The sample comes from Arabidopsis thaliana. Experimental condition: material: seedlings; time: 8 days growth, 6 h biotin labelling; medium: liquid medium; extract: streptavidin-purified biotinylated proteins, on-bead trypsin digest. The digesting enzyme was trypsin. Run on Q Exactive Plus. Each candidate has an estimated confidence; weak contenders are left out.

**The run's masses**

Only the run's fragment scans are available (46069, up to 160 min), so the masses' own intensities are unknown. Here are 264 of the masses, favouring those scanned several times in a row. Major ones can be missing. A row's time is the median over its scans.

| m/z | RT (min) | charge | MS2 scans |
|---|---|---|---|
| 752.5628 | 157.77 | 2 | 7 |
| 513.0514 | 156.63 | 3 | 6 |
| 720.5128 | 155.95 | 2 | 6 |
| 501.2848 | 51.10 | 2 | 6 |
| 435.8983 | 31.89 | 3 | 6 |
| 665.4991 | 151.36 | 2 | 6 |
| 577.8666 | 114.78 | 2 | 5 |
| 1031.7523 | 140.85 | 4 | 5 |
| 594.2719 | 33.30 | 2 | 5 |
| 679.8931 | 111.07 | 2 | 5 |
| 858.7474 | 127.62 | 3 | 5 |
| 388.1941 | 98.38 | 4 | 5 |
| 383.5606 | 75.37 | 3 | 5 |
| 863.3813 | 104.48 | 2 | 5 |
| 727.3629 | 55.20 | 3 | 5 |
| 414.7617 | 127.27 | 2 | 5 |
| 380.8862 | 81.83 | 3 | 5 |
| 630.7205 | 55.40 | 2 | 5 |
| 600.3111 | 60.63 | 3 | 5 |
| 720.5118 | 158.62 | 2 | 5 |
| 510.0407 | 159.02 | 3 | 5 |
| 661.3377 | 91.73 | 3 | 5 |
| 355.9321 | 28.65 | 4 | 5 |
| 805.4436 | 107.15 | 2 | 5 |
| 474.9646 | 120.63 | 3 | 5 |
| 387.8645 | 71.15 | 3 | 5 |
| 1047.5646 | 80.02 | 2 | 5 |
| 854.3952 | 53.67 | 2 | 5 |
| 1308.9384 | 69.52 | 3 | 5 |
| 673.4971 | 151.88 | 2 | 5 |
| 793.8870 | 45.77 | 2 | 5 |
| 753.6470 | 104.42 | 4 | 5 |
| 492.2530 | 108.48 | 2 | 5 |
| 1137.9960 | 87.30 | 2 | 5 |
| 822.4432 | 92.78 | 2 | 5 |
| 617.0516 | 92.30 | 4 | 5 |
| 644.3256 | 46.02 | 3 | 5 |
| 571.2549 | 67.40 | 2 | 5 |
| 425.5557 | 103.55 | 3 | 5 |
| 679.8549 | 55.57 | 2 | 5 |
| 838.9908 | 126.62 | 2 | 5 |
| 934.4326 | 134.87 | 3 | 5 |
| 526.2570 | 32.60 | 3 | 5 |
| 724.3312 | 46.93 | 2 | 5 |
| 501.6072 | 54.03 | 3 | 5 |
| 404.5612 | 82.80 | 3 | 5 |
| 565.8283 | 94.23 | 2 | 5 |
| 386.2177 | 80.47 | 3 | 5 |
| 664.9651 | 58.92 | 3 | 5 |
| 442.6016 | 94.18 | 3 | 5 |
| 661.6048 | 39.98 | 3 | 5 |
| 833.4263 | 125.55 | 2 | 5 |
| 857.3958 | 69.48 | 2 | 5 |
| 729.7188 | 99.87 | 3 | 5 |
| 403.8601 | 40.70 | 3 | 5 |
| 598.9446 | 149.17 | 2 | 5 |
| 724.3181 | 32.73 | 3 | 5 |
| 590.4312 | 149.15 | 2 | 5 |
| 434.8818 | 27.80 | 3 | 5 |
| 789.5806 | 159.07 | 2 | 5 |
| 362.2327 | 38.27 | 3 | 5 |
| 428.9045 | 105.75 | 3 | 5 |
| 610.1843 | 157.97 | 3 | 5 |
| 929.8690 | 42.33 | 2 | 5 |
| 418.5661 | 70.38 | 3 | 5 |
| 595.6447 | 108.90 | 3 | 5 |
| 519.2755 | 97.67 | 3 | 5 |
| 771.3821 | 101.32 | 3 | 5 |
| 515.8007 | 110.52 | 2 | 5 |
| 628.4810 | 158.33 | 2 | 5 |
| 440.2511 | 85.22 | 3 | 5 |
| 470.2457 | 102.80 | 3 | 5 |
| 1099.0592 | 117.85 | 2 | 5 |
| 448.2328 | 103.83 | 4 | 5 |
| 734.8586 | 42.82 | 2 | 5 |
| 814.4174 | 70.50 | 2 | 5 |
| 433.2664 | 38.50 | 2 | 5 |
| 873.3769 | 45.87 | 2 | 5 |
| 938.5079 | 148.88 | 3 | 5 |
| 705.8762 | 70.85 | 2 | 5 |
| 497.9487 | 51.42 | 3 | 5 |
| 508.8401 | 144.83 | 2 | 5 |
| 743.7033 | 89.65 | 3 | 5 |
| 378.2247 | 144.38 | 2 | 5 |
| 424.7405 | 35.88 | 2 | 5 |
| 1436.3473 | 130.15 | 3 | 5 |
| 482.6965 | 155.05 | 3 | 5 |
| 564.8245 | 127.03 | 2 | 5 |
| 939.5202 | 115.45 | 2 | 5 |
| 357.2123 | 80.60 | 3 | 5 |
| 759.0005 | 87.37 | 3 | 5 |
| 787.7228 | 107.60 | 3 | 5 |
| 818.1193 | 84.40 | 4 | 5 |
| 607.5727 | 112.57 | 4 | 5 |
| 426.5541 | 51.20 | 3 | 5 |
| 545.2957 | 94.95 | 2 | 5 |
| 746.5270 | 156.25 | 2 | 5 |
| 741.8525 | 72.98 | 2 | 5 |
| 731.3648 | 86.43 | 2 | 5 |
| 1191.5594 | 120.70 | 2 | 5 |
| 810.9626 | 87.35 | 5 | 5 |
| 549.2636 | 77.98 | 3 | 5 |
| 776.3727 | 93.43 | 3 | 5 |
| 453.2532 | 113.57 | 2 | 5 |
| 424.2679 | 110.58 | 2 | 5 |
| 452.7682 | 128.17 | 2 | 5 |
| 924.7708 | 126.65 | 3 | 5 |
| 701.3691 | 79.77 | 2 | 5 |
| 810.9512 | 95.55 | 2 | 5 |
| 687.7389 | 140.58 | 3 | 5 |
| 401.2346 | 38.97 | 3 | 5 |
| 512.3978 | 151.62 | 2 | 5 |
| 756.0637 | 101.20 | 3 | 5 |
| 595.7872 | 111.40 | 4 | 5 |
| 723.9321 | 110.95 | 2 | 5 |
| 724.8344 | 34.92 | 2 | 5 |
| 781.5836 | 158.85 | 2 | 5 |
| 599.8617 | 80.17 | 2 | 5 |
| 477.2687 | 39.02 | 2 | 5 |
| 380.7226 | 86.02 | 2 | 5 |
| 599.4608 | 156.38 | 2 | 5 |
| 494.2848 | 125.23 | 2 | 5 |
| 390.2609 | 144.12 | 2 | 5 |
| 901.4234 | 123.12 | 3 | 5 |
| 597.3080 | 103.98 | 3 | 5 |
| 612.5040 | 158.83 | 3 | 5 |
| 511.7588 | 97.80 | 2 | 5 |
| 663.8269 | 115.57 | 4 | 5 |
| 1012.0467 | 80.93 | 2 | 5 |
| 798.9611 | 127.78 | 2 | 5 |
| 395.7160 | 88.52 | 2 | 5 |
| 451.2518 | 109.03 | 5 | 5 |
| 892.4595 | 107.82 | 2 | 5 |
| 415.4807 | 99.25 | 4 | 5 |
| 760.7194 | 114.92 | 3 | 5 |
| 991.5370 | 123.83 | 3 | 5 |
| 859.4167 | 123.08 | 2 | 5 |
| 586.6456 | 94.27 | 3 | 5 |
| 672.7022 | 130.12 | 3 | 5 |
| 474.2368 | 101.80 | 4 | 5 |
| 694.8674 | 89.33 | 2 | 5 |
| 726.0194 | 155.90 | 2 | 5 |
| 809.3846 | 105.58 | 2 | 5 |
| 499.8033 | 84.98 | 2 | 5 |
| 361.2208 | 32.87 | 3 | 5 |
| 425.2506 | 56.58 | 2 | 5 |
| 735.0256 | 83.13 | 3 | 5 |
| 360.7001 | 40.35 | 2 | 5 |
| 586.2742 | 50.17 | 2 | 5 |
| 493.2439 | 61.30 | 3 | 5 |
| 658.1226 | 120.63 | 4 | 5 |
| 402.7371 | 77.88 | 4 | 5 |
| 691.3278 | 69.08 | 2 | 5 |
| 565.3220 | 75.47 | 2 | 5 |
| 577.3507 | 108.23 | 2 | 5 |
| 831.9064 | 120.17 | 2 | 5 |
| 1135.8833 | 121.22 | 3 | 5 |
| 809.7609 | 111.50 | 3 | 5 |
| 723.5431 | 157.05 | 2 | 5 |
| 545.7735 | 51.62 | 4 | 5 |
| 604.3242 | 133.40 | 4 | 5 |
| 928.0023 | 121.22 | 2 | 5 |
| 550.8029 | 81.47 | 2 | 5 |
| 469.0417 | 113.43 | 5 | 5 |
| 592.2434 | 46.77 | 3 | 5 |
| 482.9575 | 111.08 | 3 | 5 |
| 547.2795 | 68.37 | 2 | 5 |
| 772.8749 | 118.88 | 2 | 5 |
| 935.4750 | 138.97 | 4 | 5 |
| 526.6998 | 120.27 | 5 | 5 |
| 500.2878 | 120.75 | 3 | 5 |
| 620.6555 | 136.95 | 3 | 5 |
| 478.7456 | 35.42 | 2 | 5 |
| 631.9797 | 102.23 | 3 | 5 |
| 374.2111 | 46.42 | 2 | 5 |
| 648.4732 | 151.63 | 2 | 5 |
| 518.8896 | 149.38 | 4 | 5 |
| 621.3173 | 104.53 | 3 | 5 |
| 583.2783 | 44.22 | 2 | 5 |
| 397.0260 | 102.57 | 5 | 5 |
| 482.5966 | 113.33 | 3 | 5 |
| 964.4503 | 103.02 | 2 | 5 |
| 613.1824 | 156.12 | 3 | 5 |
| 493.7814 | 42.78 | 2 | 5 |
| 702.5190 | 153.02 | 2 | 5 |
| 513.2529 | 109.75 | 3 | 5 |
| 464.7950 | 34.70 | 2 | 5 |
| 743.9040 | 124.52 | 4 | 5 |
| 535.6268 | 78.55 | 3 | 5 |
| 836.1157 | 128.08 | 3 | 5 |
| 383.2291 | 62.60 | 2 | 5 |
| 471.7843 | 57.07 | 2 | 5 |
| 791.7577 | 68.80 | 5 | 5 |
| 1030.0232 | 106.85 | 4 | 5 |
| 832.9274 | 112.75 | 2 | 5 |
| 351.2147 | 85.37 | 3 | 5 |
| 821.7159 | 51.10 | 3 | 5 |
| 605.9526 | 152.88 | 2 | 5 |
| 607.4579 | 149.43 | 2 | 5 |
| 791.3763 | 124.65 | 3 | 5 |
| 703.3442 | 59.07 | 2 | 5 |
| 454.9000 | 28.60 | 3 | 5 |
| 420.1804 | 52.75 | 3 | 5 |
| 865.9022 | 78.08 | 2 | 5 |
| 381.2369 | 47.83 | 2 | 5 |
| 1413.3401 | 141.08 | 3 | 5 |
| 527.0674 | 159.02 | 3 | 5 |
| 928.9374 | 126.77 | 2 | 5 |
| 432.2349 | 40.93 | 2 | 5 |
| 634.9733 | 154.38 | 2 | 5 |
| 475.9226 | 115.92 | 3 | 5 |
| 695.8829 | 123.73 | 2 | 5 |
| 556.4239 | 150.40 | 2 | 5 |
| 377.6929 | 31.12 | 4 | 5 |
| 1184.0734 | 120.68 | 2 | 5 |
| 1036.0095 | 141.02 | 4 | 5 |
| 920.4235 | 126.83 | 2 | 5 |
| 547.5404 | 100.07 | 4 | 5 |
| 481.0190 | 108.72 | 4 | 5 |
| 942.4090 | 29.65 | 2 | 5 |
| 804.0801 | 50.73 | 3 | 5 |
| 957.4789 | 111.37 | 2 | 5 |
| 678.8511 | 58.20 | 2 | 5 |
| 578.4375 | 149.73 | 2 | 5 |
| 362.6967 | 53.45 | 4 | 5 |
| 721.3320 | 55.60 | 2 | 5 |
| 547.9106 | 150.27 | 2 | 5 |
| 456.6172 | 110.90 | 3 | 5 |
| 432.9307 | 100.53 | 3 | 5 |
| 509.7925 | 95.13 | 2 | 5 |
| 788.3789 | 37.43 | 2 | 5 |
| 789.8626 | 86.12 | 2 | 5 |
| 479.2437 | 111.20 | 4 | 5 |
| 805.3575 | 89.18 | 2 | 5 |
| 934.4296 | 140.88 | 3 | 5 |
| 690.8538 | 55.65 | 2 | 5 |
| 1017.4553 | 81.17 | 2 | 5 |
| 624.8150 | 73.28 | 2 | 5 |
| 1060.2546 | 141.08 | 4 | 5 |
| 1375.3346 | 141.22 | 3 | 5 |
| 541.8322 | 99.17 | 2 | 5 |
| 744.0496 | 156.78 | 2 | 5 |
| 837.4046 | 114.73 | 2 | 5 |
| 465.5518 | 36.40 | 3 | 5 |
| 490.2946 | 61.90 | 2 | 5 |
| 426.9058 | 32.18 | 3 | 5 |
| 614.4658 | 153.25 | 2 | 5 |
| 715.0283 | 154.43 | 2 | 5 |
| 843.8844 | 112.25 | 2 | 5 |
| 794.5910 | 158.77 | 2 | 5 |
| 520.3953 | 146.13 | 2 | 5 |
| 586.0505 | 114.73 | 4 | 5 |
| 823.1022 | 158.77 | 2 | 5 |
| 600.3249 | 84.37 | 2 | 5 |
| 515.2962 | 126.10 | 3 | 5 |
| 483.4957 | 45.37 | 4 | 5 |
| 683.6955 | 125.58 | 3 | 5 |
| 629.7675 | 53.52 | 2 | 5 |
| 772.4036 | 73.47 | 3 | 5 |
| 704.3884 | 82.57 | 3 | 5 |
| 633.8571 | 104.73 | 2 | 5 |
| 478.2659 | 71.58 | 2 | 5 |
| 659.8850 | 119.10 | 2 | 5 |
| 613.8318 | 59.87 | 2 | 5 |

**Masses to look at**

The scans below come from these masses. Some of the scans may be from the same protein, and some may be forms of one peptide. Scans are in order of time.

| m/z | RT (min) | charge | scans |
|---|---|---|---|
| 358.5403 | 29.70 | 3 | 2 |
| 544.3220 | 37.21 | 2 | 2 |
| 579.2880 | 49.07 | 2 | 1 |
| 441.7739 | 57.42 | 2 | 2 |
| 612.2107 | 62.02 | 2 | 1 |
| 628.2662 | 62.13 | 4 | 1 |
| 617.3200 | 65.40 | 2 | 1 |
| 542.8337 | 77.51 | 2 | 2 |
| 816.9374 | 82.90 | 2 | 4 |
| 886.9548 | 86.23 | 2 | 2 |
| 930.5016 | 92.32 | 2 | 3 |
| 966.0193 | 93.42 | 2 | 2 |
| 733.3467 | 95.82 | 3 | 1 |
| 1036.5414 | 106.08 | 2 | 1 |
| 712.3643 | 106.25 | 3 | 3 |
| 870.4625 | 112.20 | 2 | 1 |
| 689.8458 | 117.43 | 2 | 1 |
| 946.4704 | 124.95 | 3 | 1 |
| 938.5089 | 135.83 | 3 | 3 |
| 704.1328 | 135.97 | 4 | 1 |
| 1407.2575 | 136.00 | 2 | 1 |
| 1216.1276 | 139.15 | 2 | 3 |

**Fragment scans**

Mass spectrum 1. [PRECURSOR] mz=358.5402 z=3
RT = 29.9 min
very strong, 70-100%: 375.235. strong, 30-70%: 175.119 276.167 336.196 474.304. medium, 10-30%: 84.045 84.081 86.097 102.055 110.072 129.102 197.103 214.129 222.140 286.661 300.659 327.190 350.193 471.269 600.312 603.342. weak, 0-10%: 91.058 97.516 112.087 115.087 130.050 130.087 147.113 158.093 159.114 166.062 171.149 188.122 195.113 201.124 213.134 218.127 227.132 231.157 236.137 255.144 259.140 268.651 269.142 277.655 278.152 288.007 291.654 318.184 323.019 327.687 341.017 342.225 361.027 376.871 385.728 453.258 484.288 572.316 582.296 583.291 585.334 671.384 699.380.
Suggested sequence: GRKEEVVTR
Certainty: 99%
Identified fragments:
175.12 → y1
276.17 → y2
375.24 → y3
188.12 → y3(2+)
474.30 → y4
603.34 → y5
214.13 → b2
342.23 → b3
471.27 → b4
236.14 → b4(2+)
600.31 → b5
300.66 → b5(2+)
699.38 → b6
350.19 → b6(2+)
158.09 → y1-17
259.14 → y2-17
585.33 → y5-18
197.10 → b2-17
453.26 → b4-18
227.13 → b4-18(2+)
582.30 → b5-18
291.65 → b5-18(2+)
572.32 → a5
671.38 → a6
201.12 → internal-VT
84.05 → E-18 immonium
84.08 → K-17 immonium
102.06 → E immonium
112.09 → R-17 immonium

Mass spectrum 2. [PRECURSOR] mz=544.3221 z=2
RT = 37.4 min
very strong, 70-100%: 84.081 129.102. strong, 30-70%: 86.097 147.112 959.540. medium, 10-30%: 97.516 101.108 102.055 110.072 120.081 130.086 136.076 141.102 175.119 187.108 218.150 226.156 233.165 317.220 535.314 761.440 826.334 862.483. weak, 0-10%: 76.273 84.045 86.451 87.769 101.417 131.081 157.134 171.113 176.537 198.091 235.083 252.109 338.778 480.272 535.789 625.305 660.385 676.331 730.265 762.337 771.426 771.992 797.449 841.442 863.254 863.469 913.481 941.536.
Suggested sequence: KPTTLTEVAK
Certainty: 99%
Identified fragments:
147.11 → y1
218.15 → y2
317.22 → y3
660.39 → y6
761.44 → y7
862.48 → y8
959.54 → y9
480.27 → y9(2+)
226.16 → b2
771.43 → b7
941.54 → b9
129.10 → y1-18
130.09 → y1-17
101.11 → a1
535.31 → precursor-18(2+)
84.05 → E-18 immonium
84.08 → K-17 immonium
86.10 → L/I immonium
102.06 → E immonium

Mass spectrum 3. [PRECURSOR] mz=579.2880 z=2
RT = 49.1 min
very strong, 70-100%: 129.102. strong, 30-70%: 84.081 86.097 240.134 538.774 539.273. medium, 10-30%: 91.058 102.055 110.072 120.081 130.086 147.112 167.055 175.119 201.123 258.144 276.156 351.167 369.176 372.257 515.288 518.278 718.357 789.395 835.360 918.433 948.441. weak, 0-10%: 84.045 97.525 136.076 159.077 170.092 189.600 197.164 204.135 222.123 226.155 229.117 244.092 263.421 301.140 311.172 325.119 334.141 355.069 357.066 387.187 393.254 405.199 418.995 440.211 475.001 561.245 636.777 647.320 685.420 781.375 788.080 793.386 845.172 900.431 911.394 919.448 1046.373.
Suggested sequence: [-17.0265]-QKEAAELEEK
Certainty: 99%
Identified fragments:
147.11 → y1
276.16 → y2
405.20 → y3
518.28 → y4
647.32 → y5
718.36 → y6
789.40 → y7
918.43 → y8
240.13 → b2
369.18 → b3
440.21 → b4
129.10 → y1-18
130.09 → y1-17
258.14 → y2-18
387.19 → y3-18
900.43 → y8-18
222.12 → b2-18
351.17 → b3-18
84.05 → a1
84.08 → K-17 immonium
86.10 → L/I immonium
102.06 → E immonium

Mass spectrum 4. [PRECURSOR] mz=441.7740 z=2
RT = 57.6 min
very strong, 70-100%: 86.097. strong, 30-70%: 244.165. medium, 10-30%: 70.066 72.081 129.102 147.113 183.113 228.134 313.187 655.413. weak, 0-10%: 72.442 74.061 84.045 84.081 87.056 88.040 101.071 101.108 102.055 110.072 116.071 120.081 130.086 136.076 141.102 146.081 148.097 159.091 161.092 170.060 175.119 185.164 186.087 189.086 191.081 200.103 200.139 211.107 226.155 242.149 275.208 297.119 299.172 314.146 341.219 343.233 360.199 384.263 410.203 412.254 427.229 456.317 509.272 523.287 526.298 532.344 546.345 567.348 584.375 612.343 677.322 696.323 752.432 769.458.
Suggested sequence: LNAQLVPK
Certainty: 99%
Identified fragments:
147.11 → y1
244.17 → y2
343.23 → y3
456.32 → y4
584.38 → y5
655.41 → y6
769.46 → y7
228.13 → b2
299.17 → b3
427.23 → b4
129.10 → y1-18
130.09 → y1-17
226.16 → y2-18
567.35 → y5-17
752.43 → y7-17
211.11 → b2-17
410.20 → b4-17
523.29 → b5-17
200.14 → a2
186.09 → internal-NA
200.10 → internal-AQ
242.15 → internal-QL
313.19 → internal-AQL
314.15 → internal-NAQ
341.22 → internal-QLV
412.25 → internal-AQLV
70.07 → P immonium
72.08 → V immonium
84.05 → Q-17 immonium
84.08 → K-17 immonium
86.10 → L/I immonium
87.06 → N immonium
101.07 → Q immonium
101.11 → K immonium

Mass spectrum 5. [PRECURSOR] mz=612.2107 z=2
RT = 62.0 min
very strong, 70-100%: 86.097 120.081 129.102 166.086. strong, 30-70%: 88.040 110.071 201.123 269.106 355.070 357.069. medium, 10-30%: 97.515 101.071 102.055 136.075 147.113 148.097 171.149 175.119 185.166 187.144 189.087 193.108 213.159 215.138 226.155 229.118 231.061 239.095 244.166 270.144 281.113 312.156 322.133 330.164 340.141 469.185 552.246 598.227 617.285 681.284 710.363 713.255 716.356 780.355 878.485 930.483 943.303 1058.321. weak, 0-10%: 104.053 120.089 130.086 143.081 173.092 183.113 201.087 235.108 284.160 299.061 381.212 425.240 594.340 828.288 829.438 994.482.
Suggested sequence: HMAEEDDDDF
Certainty: 99%
Identified fragments:
166.09 → y1
281.11 → y2
269.11 → b2
340.14 → b3
469.19 → b4
598.23 → b5
713.26 → b6
828.29 → b7
943.30 → b8
1058.32 → b9
322.13 → b3-18
88.04 → D immonium
102.06 → E immonium
104.05 → M immonium
110.07 → H immonium
120.08 → F immonium

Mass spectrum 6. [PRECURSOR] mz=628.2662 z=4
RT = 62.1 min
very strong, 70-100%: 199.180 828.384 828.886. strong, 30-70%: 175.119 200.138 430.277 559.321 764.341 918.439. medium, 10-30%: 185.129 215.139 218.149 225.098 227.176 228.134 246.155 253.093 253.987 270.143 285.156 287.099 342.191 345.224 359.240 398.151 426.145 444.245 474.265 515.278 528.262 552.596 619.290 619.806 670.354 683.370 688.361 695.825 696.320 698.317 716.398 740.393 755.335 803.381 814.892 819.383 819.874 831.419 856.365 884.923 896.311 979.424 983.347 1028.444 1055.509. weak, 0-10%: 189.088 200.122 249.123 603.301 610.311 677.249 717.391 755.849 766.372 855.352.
Suggested sequence: [+42.0106]-MDHPEDESHSEKQDDEEALAR
Certainty: 99%
Identified fragments:
175.12 → y1
246.16 → y2
359.24 → y3
430.28 → y4
559.32 → y5
688.36 → y6
803.38 → y7
695.83 → y12(2+)
764.34 → y13(2+)
426.15 → b3
896.31 → b7
983.35 → b8
670.35 → y6-18
1028.44 → y9-18
755.85 → y13-17(2+)
253.09 → b4-18(2+)
398.15 → a3
696.32 → y12(2+)+i
Probable co-eluting peptide: FKDYTPSSDTGPAAPEAK, 3+, precursor 627.97. Ions: y2 218.15, y4 444.25, y5 515.28, y7 683.37, y8 740.39

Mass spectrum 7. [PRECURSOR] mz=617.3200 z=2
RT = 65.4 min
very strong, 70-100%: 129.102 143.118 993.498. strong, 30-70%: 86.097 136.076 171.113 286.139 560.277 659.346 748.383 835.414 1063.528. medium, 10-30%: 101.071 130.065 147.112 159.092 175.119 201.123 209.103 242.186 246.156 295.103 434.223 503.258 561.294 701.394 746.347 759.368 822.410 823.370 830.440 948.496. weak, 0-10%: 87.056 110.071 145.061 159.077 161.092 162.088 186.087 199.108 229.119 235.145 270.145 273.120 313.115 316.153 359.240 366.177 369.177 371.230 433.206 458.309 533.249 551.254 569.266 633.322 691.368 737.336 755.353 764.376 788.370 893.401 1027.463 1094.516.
Suggested sequence: AVDLSGGSISAEK
Certainty: 99%
Identified fragments:
147.11 → y1
434.22 → y4
691.37 → y7
748.38 → y8
835.41 → y9
948.50 → y10
1063.53 → y11
171.11 → b2
286.14 → b3
129.10 → y1-18
366.18 → y8-17(2+)
143.12 → a2
316.15 → internal-DLS
86.10 → L/I immonium

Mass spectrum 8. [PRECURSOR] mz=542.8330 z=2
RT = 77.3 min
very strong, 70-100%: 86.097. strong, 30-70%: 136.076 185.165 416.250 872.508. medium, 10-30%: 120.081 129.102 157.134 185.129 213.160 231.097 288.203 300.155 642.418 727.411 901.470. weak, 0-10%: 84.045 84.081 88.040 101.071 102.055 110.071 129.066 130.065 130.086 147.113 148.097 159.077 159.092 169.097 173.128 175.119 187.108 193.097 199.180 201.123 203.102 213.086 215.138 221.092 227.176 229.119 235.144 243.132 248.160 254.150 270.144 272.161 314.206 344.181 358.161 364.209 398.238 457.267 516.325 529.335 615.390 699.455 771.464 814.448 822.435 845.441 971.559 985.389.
Suggested sequence: IVTEILPATK
Certainty: 99%
Identified fragments:
147.11 → y1
248.16 → y2
416.25 → y4
529.34 → y5
642.42 → y6
771.46 → y7
872.51 → y8
213.16 → b2
314.21 → b3
129.10 → y1-18
130.09 → y1-17
398.24 → y4-18
185.17 → a2
169.10 → internal-PA
173.13 → internal-VT-28
199.18 → internal-IL-28
201.12 → internal-VT
203.10 → internal-TE-28
213.09 → internal-TE-18
215.14 → internal-EI-28
227.18 → internal-IL
231.10 → internal-TE
243.13 → internal-EI
270.14 → internal-PAT
344.18 → internal-TEI
457.27 → internal-TEIL
84.05 → E-18 immonium
84.08 → K-17 immonium
86.10 → L/I immonium
102.06 → E immonium

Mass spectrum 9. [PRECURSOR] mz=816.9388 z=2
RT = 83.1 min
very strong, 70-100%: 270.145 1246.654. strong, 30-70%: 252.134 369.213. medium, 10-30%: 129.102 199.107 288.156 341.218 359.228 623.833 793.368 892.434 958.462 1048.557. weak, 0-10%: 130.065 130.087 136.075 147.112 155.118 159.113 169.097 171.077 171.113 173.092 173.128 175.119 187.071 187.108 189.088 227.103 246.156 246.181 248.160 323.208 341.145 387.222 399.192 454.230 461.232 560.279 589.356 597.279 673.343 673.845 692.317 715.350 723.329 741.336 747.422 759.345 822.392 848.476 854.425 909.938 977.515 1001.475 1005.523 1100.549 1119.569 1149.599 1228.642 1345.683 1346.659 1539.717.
Suggested sequence: VSTVPTAETSATIEVK
Certainty: 99%
Identified fragments:
147.11 → y1
246.18 → y2
589.36 → y5
747.42 → y7
848.48 → y8
977.52 → y9
1048.56 → y10
1149.60 → y11
1246.65 → y12
623.83 → y12(2+)
187.11 → b2
288.16 → b3
387.22 → b4
129.10 → y1-18
130.09 → y1-17
1228.64 → y12-18
169.10 → b2-18
270.15 → b3-18
369.21 → b4-18
159.11 → a2
359.23 → a4
171.08 → internal-ST-18
171.11 → internal-PT-28
173.09 → internal-TA
189.09 → internal-ST
199.11 → internal-PT

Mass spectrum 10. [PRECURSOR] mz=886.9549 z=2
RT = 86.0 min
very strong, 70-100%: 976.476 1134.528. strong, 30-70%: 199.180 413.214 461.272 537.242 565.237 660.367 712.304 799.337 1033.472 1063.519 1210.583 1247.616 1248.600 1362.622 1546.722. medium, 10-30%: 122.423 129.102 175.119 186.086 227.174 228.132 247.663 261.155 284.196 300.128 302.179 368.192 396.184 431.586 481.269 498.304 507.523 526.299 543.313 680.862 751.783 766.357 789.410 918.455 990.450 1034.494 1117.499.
Suggested sequence: ILGGGQITDEEAQSLNK
Certainty: 99%
Identified fragments:
261.16 → y2
461.27 → y4
660.37 → y6
789.41 → y7
918.46 → y8
1033.47 → y9
1134.53 → y10
1247.62 → y11
1546.72 → y15
227.17 → b2
284.20 → b3
526.30 → b6
129.10 → y1-18
1117.50 → y10-17
199.18 → a2
498.30 → a6
228.13 → internal-LGG
300.13 → internal-GGGQ

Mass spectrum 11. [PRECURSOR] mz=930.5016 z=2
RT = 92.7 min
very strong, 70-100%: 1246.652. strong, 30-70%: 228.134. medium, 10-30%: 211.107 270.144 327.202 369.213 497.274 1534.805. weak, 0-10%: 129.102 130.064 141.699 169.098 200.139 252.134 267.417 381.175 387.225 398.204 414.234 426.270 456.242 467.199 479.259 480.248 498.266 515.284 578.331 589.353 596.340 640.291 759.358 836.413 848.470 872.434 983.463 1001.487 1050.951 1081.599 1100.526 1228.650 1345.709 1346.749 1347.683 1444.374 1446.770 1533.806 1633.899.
Against scan 9, the neutral mass is about 227.13 Da heavier. The peaks in common include that scan's y5, y8 and y12. Shifted by that mass: scan 9's b2 to 414.23 (b4 here), b3 to 515.28 (b5 here).
Suggested sequence: VQVSTVPTAETSATIEVK
Certainty: 90%
Identified fragments:
589.35 → y5
848.47 → y8
1246.65 → y12
1345.71 → y13
1446.77 → y14
1533.81 → y15
228.13 → b2
327.20 → b3
414.23 → b4
515.28 → b5
129.10 → y1-18
1228.65 → y12-18
211.11 → b2-17
497.27 → b5-18
596.34 → b6-18
200.14 → a2
252.13 → internal-PTA-18
270.14 → internal-PTA
369.21 → internal-VPTA
387.23 → internal-VSTV
1534.81 → y15+i

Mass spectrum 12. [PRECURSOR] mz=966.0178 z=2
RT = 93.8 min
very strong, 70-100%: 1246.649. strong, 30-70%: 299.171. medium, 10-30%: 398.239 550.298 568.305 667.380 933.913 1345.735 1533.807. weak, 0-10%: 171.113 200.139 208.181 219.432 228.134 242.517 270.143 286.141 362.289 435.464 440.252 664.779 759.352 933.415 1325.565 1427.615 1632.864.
Compared with scan 11, the neutral mass is about 71.03 Da heavier. Shared peaks include scan 11's y12 and y15. Shifted by that mass: scan 11's b2 to 299.17 (b3 here), b3 to 398.24 (b4 here).
Suggested sequence: AVQVSTVPTAETSATIEVK
Certainty: 90%
Identified fragments:
1246.65 → y12
1533.81 → y15
1632.86 → y16
171.11 → b2
299.17 → b3
398.24 → b4
568.31 → b6-18
667.38 → b7-18
200.14 → internal-VQ-28
228.13 → internal-VQ
270.14 → internal-PTA

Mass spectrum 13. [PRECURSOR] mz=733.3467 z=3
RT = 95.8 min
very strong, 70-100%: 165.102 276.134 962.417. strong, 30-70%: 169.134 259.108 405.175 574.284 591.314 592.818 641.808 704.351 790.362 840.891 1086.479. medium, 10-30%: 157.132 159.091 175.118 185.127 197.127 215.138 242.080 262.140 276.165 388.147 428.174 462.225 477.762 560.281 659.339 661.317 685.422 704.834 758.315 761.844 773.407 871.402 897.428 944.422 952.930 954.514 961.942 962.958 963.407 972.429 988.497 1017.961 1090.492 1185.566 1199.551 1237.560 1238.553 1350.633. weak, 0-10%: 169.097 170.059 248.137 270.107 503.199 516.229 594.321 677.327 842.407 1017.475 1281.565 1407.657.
Suggested sequence: FQELTGN[+0.9840]GIFKGDESPGSADK
Certainty: 95%
Identified fragments:
262.14 → y2
574.28 → y6
661.32 → y7
790.36 → y8
962.42 → y10
1090.49 → y11
1237.56 → y12
1350.63 → y13
1407.66 → y14
704.35 → y14(2+)
761.84 → y15(2+)
840.89 → y17(2+)
897.43 → y18(2+)
961.94 → y19(2+)
276.13 → b2
405.18 → b3
704.83 → b13(2+)
952.93 → y19-18(2+)
259.11 → b2-17
388.15 → b3-17
944.42 → b9-17
1017.48 → b20-18(2+)
1017.96 → b20-17(2+)
248.14 → a2
197.13 → internal-LT-18
215.14 → internal-LT
428.17 → internal-PGSAD
1238.55 → y12+i

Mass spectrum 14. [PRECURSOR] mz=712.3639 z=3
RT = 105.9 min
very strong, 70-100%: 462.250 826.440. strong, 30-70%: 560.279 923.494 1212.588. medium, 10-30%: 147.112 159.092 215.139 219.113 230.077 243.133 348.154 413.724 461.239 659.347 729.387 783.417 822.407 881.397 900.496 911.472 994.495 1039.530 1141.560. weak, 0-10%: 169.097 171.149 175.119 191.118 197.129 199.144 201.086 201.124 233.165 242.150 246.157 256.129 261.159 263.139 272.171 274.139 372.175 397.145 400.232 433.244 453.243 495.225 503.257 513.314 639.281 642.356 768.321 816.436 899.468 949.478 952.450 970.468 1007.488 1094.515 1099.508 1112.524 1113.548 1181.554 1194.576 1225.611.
Suggested sequence: IEEISGHDIFAPPSEIQPR
Certainty: 99%
Identified fragments:
175.12 → y1
272.17 → y2
400.23 → y3
513.31 → y4
642.36 → y5
729.39 → y6
826.44 → y7
413.72 → y7(2+)
923.49 → y8
462.25 → y8(2+)
243.13 → b2
372.18 → b3
881.40 → b8
1141.56 → b10
1212.59 → b11
453.24 → y8-18(2+)
1194.58 → b11-18
215.14 → a2
169.10 → internal-AP
191.12 → internal-FA-28
201.12 → internal-IS
219.11 → internal-FA
233.17 → internal-IF-28
242.15 → internal-IQ
261.16 → internal-IF
397.15 → internal-SGHD

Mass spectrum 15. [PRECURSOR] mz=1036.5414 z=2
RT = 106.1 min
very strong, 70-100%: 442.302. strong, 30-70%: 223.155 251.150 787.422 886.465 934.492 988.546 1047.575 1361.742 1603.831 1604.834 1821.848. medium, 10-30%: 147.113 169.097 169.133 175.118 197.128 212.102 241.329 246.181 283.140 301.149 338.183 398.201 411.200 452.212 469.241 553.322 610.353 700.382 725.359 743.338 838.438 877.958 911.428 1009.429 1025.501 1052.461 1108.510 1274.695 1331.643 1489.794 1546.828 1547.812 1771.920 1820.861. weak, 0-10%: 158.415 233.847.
Suggested sequence: VSNPAGGQSNILFSEEPVVK
Certainty: 99%
Identified fragments:
147.11 → y1
246.18 → y2
442.30 → y4
700.38 → y6
787.42 → y7
934.49 → y8
1047.58 → y9
1274.70 → y11
1361.74 → y12
1489.79 → y13
1546.83 → y14
1603.83 → y15
1771.92 → y17
886.47 → y17(2+)
301.15 → b3
398.20 → b4
469.24 → b5
1025.50 → b11
877.96 → y17-17(2+)
169.10 → b2-18
283.14 → b3-18
452.21 → b5-17
169.13 → internal-PV-28
197.13 → internal-PV
212.10 → internal-NP
411.20 → internal-PAGGQ
1604.83 → y15+i

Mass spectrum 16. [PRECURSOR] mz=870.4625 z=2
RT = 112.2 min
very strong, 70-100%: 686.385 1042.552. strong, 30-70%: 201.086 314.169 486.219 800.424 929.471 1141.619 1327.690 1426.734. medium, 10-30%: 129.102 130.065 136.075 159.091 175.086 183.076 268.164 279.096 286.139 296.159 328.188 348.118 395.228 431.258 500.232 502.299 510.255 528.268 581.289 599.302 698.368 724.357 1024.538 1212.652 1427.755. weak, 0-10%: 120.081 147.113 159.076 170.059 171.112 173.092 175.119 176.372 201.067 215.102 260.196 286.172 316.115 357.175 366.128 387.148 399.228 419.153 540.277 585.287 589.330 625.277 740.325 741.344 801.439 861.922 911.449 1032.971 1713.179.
Suggested sequence: EAIVDAVLENPSAGNLK
Certainty: 99%
Identified fragments:
147.11 → y1
260.20 → y2
431.26 → y4
502.30 → y5
589.33 → y6
686.39 → y7
800.42 → y8
929.47 → y9
1042.55 → y10
1141.62 → y11
1212.65 → y12
1327.69 → y13
1426.73 → y14
201.09 → b2
314.17 → b3
528.27 → b5
599.30 → b6
698.37 → b7
129.10 → y1-18
911.45 → y9-18
1024.54 → y10-18
183.08 → b2-18
296.16 → b3-18
395.23 → b4-18
510.26 → b5-18
581.29 → b6-18
173.09 → a2
286.17 → a3
159.08 → internal-SA
171.11 → internal-AV
215.10 → internal-VD
286.14 → internal-VDA
328.19 → internal-IVD
357.18 → internal-LEN
540.28 → internal-PSAGNL

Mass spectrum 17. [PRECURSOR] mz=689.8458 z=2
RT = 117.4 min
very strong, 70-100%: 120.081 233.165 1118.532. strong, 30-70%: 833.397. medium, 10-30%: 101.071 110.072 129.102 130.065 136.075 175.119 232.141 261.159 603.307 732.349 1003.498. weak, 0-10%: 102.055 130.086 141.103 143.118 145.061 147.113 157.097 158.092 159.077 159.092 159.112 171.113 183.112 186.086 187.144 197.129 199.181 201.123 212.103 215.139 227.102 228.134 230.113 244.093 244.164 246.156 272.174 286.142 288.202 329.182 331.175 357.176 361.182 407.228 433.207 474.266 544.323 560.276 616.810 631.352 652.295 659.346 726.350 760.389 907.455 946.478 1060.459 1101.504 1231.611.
Suggested sequence: FLN[+0.9840]GLTEELEGR
Certainty: 99%
Identified fragments:
175.12 → y1
232.14 → y2
361.18 → y3
474.27 → y4
603.31 → y5
732.35 → y6
833.40 → y7
946.48 → y8
1003.50 → y9
1118.53 → y10
1231.61 → y11
261.16 → b2
433.21 → b4
158.09 → y1-17
1101.50 → y10-17
233.17 → a2
143.12 → internal-GL-28
171.11 → internal-GL
187.14 → internal-LT-28
197.13 → internal-LT-18
215.14 → internal-LT
102.06 → E immonium
120.08 → F immonium

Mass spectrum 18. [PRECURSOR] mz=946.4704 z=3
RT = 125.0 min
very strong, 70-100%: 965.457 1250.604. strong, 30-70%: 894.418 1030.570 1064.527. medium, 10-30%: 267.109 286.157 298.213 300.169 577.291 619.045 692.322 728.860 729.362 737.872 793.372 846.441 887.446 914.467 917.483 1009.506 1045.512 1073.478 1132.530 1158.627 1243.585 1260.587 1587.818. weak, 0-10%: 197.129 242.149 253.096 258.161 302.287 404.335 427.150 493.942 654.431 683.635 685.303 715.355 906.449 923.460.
Suggested sequence: EHPIQQLALQDNSIWVATTDSSVER
Certainty: 99%
Identified fragments:
577.29 → y5
692.32 → y6
793.37 → y7
894.42 → y8
965.46 → y9
1064.53 → y10
1250.60 → y11
267.11 → b2
846.44 → b7
917.48 → b8
1030.57 → b9
1158.63 → b10
737.87 → b13(2+)
1587.82 → b14
887.45 → b15(2+)
715.36 → b6-18
728.86 → b13-18(2+)
729.36 → b13-17(2+)
242.15 → internal-IQ
258.16 → internal-WV-28
286.16 → internal-WV
298.21 → internal-LAL
300.17 → internal-IW

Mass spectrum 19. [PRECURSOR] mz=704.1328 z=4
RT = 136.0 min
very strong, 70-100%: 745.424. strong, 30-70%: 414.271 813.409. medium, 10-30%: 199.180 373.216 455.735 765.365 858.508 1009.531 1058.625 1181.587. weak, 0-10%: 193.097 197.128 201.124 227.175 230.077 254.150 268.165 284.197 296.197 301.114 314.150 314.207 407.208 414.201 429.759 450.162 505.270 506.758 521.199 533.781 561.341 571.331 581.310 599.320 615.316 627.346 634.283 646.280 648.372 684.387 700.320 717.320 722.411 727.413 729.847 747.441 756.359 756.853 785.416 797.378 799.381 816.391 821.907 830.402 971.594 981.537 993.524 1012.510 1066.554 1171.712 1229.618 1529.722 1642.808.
Suggested sequence: ILREDGEPVGYNDALISILPSFPGIK
Certainty: 85%
Not ruled out: ILREDGEPVGYNDALITVLPSFPGIK (10%)
Another sequence also explains some of the peaks.
Identified fragments under the best match:
414.27 → y4
561.34 → y5
648.37 → y6
745.42 → y7
373.22 → y7(2+)
858.51 → y8
429.76 → y8(2+)
971.59 → y9
1058.63 → y10
1171.71 → y11
227.18 → b2
627.35 → b5
813.41 → b7
407.21 → b7(2+)
455.74 → b8(2+)
1009.53 → b9
505.27 → b9(2+)
1066.55 → b10
533.78 → b10(2+)
1229.62 → b11
615.32 → b11(2+)
729.85 → b13(2+)
1529.72 → b14
765.37 → b14(2+)
1642.81 → b15
821.91 → b15(2+)
727.41 → y7-18
756.36 → b14-18(2+)
756.85 → b14-17(2+)
199.18 → a2
785.42 → a7
981.54 → a9
197.13 → internal-PV
201.12 → internal-IS
230.08 → internal-ND
254.15 → internal-PVG
268.17 → internal-PGI
296.20 → internal-LIS-18
301.11 → internal-NDA
314.21 → internal-LIS
414.20 → internal-NDAL
450.16 → internal-GYND
599.32 → internal-PSFPGI
646.28 → internal-PVGYND

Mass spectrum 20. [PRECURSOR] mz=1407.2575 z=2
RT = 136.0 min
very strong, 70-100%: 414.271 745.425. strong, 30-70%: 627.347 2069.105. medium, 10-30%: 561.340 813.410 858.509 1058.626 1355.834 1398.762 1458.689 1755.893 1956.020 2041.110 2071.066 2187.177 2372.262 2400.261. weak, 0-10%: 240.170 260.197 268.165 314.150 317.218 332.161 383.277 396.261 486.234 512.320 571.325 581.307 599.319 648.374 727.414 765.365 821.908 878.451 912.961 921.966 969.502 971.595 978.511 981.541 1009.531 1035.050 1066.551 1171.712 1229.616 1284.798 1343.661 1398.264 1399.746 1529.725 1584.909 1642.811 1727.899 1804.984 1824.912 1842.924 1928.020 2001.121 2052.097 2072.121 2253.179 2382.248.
The same neutral mass as scan 19, at another charge and at about the same time. The peaks in common include that scan's y4, y5, y6, y7, y8, y9, y10 and y11.
Suggested sequence: ILREDGEPVGYNDALISILPSFPGIK
Certainty: 99%
Identified fragments:
260.20 → y2
317.22 → y3
414.27 → y4
561.34 → y5
648.37 → y6
745.43 → y7
858.51 → y8
971.60 → y9
1058.63 → y10
1171.71 → y11
1284.80 → y12
1355.83 → y13
1584.91 → y15
1804.98 → y17
2001.12 → y19
2187.18 → y21
383.28 → b3
512.32 → b4
627.35 → b5
813.41 → b7
1009.53 → b9
1066.55 → b10
1229.62 → b11
1343.66 → b12
1458.69 → b13
1529.73 → b14
765.37 → b14(2+)
1642.81 → b15
821.91 → b15(2+)
1755.89 → b16
878.45 → b16(2+)
1842.92 → b17
921.97 → b17(2+)
1956.02 → b18
978.51 → b18(2+)
2069.11 → b19
1035.05 → b19(2+)
2253.18 → b21
2400.26 → b22
396.26 → y4-18
727.41 → y7-18
1824.91 → b17-18
912.96 → b17-18(2+)
969.50 → b18-18(2+)
2382.25 → b22-18
981.54 → a9
1727.90 → a16
1928.02 → a18
2041.11 → a19
2372.26 → a22
1398.26 → precursor-18(2+)
268.17 → internal-PGI
314.15 → internal-PSF-18
332.16 → internal-PSF
486.23 → internal-PSFPG
599.32 → internal-PSFPGI
1398.76 → precursor-18(2+)+i

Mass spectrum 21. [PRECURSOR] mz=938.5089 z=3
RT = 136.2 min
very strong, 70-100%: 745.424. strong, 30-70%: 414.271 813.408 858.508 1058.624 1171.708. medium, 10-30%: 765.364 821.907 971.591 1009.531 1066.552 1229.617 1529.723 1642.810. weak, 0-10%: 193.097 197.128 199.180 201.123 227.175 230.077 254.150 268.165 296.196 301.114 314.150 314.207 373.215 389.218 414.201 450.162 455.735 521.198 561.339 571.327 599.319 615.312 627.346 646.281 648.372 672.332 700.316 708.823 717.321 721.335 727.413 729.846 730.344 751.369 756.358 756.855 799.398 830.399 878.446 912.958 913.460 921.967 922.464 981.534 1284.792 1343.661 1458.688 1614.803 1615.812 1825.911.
The same neutral mass as scan 19, in a different charge state and at about the same time. Shared peaks include scan 19's y5, y6, y7, y7(2+), y8, y9, y10 and y11.
Suggested sequence: ILREDGEPVGYNDALISILPSFPGIK
Certainty: 98%
Identified fragments:
414.27 → y4
561.34 → y5
648.37 → y6
745.42 → y7
373.22 → y7(2+)
858.51 → y8
971.59 → y9
1058.62 → y10
1171.71 → y11
1284.79 → y12
227.18 → b2
627.35 → b5
813.41 → b7
455.74 → b8(2+)
1009.53 → b9
1066.55 → b10
1229.62 → b11
615.31 → b11(2+)
1343.66 → b12
672.33 → b12(2+)
1458.69 → b13
729.85 → b13(2+)
1529.72 → b14
765.36 → b14(2+)
1642.81 → b15
821.91 → b15(2+)
878.45 → b16(2+)
921.97 → b17(2+)
727.41 → y7-18
721.34 → b13-17(2+)
756.36 → b14-18(2+)
756.86 → b14-17(2+)
1825.91 → b17-17
912.96 → b17-18(2+)
913.46 → b17-17(2+)
199.18 → a2
981.53 → a9
1614.80 → a15
197.13 → internal-PV
201.12 → internal-IS
230.08 → internal-ND
254.15 → internal-PVG
268.17 → internal-PGI
296.20 → internal-LIS-18
301.11 → internal-NDA
314.21 → internal-LIS
414.20 → internal-NDAL
450.16 → internal-GYND
599.32 → internal-PSFPGI
646.28 → internal-PVGYND
730.34 → b13(2+)+i
922.46 → b17(2+)+i
1615.81 → a15+i

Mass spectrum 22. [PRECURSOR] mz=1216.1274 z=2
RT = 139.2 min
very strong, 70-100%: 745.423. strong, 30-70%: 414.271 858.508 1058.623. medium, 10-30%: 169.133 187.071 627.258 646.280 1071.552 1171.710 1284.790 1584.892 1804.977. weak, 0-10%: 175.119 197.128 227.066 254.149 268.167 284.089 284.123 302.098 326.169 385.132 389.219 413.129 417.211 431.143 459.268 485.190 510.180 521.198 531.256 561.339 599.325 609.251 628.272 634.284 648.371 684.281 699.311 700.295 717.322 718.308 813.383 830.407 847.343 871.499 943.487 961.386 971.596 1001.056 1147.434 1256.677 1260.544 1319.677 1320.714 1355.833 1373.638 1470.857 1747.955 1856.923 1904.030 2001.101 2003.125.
Compared with scan 20, the neutral mass is about 382.26 Da lighter. The peaks in common include that scan's y9, y10, y11, y12, y13, y15, y17 and y19. Shifted by that mass: that scan's b7 to 431.14 (b4 here), b9 to 627.26 (b6 here), b10 to 684.28 (b7 here), b11 to 847.34 (b8 here), b12 to 961.39 (b9 here).
Suggested sequence: EDGEPVGYNDALISILPSFPGIK
Certainty: 85%
Not ruled out: EDGEPVGYNDALITVLPSFPGIK (15%)
Another sequence also explains some of the peaks.
Identified fragments under the best match:
414.27 → y4
561.34 → y5
648.37 → y6
745.42 → y7
858.51 → y8
971.60 → y9
1058.62 → y10
1171.71 → y11
1284.79 → y12
1355.83 → y13
1470.86 → y14
1584.89 → y15
1747.96 → y16
1804.98 → y17
1904.03 → y18
2001.10 → y19
1001.06 → y19(2+)
302.10 → b3
431.14 → b4
627.26 → b6
684.28 → b7
847.34 → b8
961.39 → b9
1147.43 → b11
1260.54 → b12
1373.64 → b13
227.07 → b2-18
284.09 → b3-18
413.13 → b4-18
510.18 → b5-18
609.25 → b6-18
169.13 → internal-PV-28
187.07 → internal-GE
197.13 → internal-PV
254.15 → internal-PVG
268.17 → internal-PGI
284.12 → internal-GEP
326.17 → internal-EPV
417.21 → internal-PVGY
531.26 → internal-PVGYN
646.28 → internal-PVGYND

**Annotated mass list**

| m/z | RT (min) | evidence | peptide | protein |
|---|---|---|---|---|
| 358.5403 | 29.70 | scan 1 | GRKEEVVTR | RPL31A (or a close relative) |
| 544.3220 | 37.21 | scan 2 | KPTTLTEVAK | hypothetical protein (A0A7G2FB81) |
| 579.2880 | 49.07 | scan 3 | [-17.0265]-QKEAAELEEK | UPF2 |
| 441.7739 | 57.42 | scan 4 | LNAQLVPK | BLP2 |
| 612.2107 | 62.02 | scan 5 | HMAEEDDDDF | RPN3A |
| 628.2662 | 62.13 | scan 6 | [+42.0106]-MDHPEDESHSEKQDDEEALAR | UPF2 |
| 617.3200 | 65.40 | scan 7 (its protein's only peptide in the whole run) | AVDLSGGSISAEK | SMT2 (rests on one peptide) |
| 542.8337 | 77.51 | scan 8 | IVTEILPATK | MSR4 |
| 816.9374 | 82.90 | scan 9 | VSTVPTAETSATIEVK | BLP2 |
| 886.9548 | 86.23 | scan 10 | ILGGGQITDEEAQSLNK | hypothetical protein (A0A7G2FB81) |
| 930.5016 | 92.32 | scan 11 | VQVSTVPTAETSATIEVK | BLP2 |
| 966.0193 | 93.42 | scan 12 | AVQVSTVPTAETSATIEVK | BLP2 |
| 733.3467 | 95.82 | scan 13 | FQELTGN[+0.9840]GIFKGDESPGSADK | hypothetical protein (A0A7G2FB81) |
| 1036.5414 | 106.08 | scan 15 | VSNPAGGQSNILFSEEPVVK | hypothetical protein (A0A7G2FB81) |
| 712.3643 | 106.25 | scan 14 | IEEISGHDIFAPPSEIQPR | hypothetical protein (A0A7G2FB81) |
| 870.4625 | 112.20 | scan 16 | EAIVDAVLENPSAGNLK | MIP3 |
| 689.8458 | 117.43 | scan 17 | FLN[+0.9840]GLTEELEGR | MIP3 |
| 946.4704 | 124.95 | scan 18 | EHPIQQLALQDNSIWVATTDSSVER | hypothetical protein (A0A384LLQ1) |
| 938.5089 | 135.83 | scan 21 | ILREDGEPVGYNDALISILPSFPGIK | BLP2 |
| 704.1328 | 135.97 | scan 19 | ILREDGEPVGYNDALISILPSFPGIK | BLP2 |
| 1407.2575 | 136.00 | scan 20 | ILREDGEPVGYNDALISILPSFPGIK | BLP2 |
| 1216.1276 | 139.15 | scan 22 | EDGEPVGYNDALISILPSFPGIK | BLP2 |

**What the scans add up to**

- Scans 2, 10, 13, 14 and 15: 5 peptides of hypothetical protein (AT9943_LOCUS17971, A0A7G2FB81). These scans cover residues 99-115, 178-187, 212-230, 259-278 and 288-308 of its 920 residues.
- Scans 3 and 6: 2 peptides of Regulator of nonsense transcripts UPF2 (UPF2, F4IUX6). These scans cover residues 1-21 and 1104-1113 of its 1181 residues.
- Scans 4, 9, 11, 12, 19, 20, 21 and 22: 6 peptides of Putative acetyl-CoA carboxylase biotin-containing subunit (BLP2, Q8GRT9). These scans cover residues 55-73, 83-90 and 235-260 of its 263 residues.
- Scans 16 and 17: 2 peptides of Sec1 family domain-containing protein MIP3 (MIP3, F4IP69). These scans cover residues 604-632 of its 838 residues.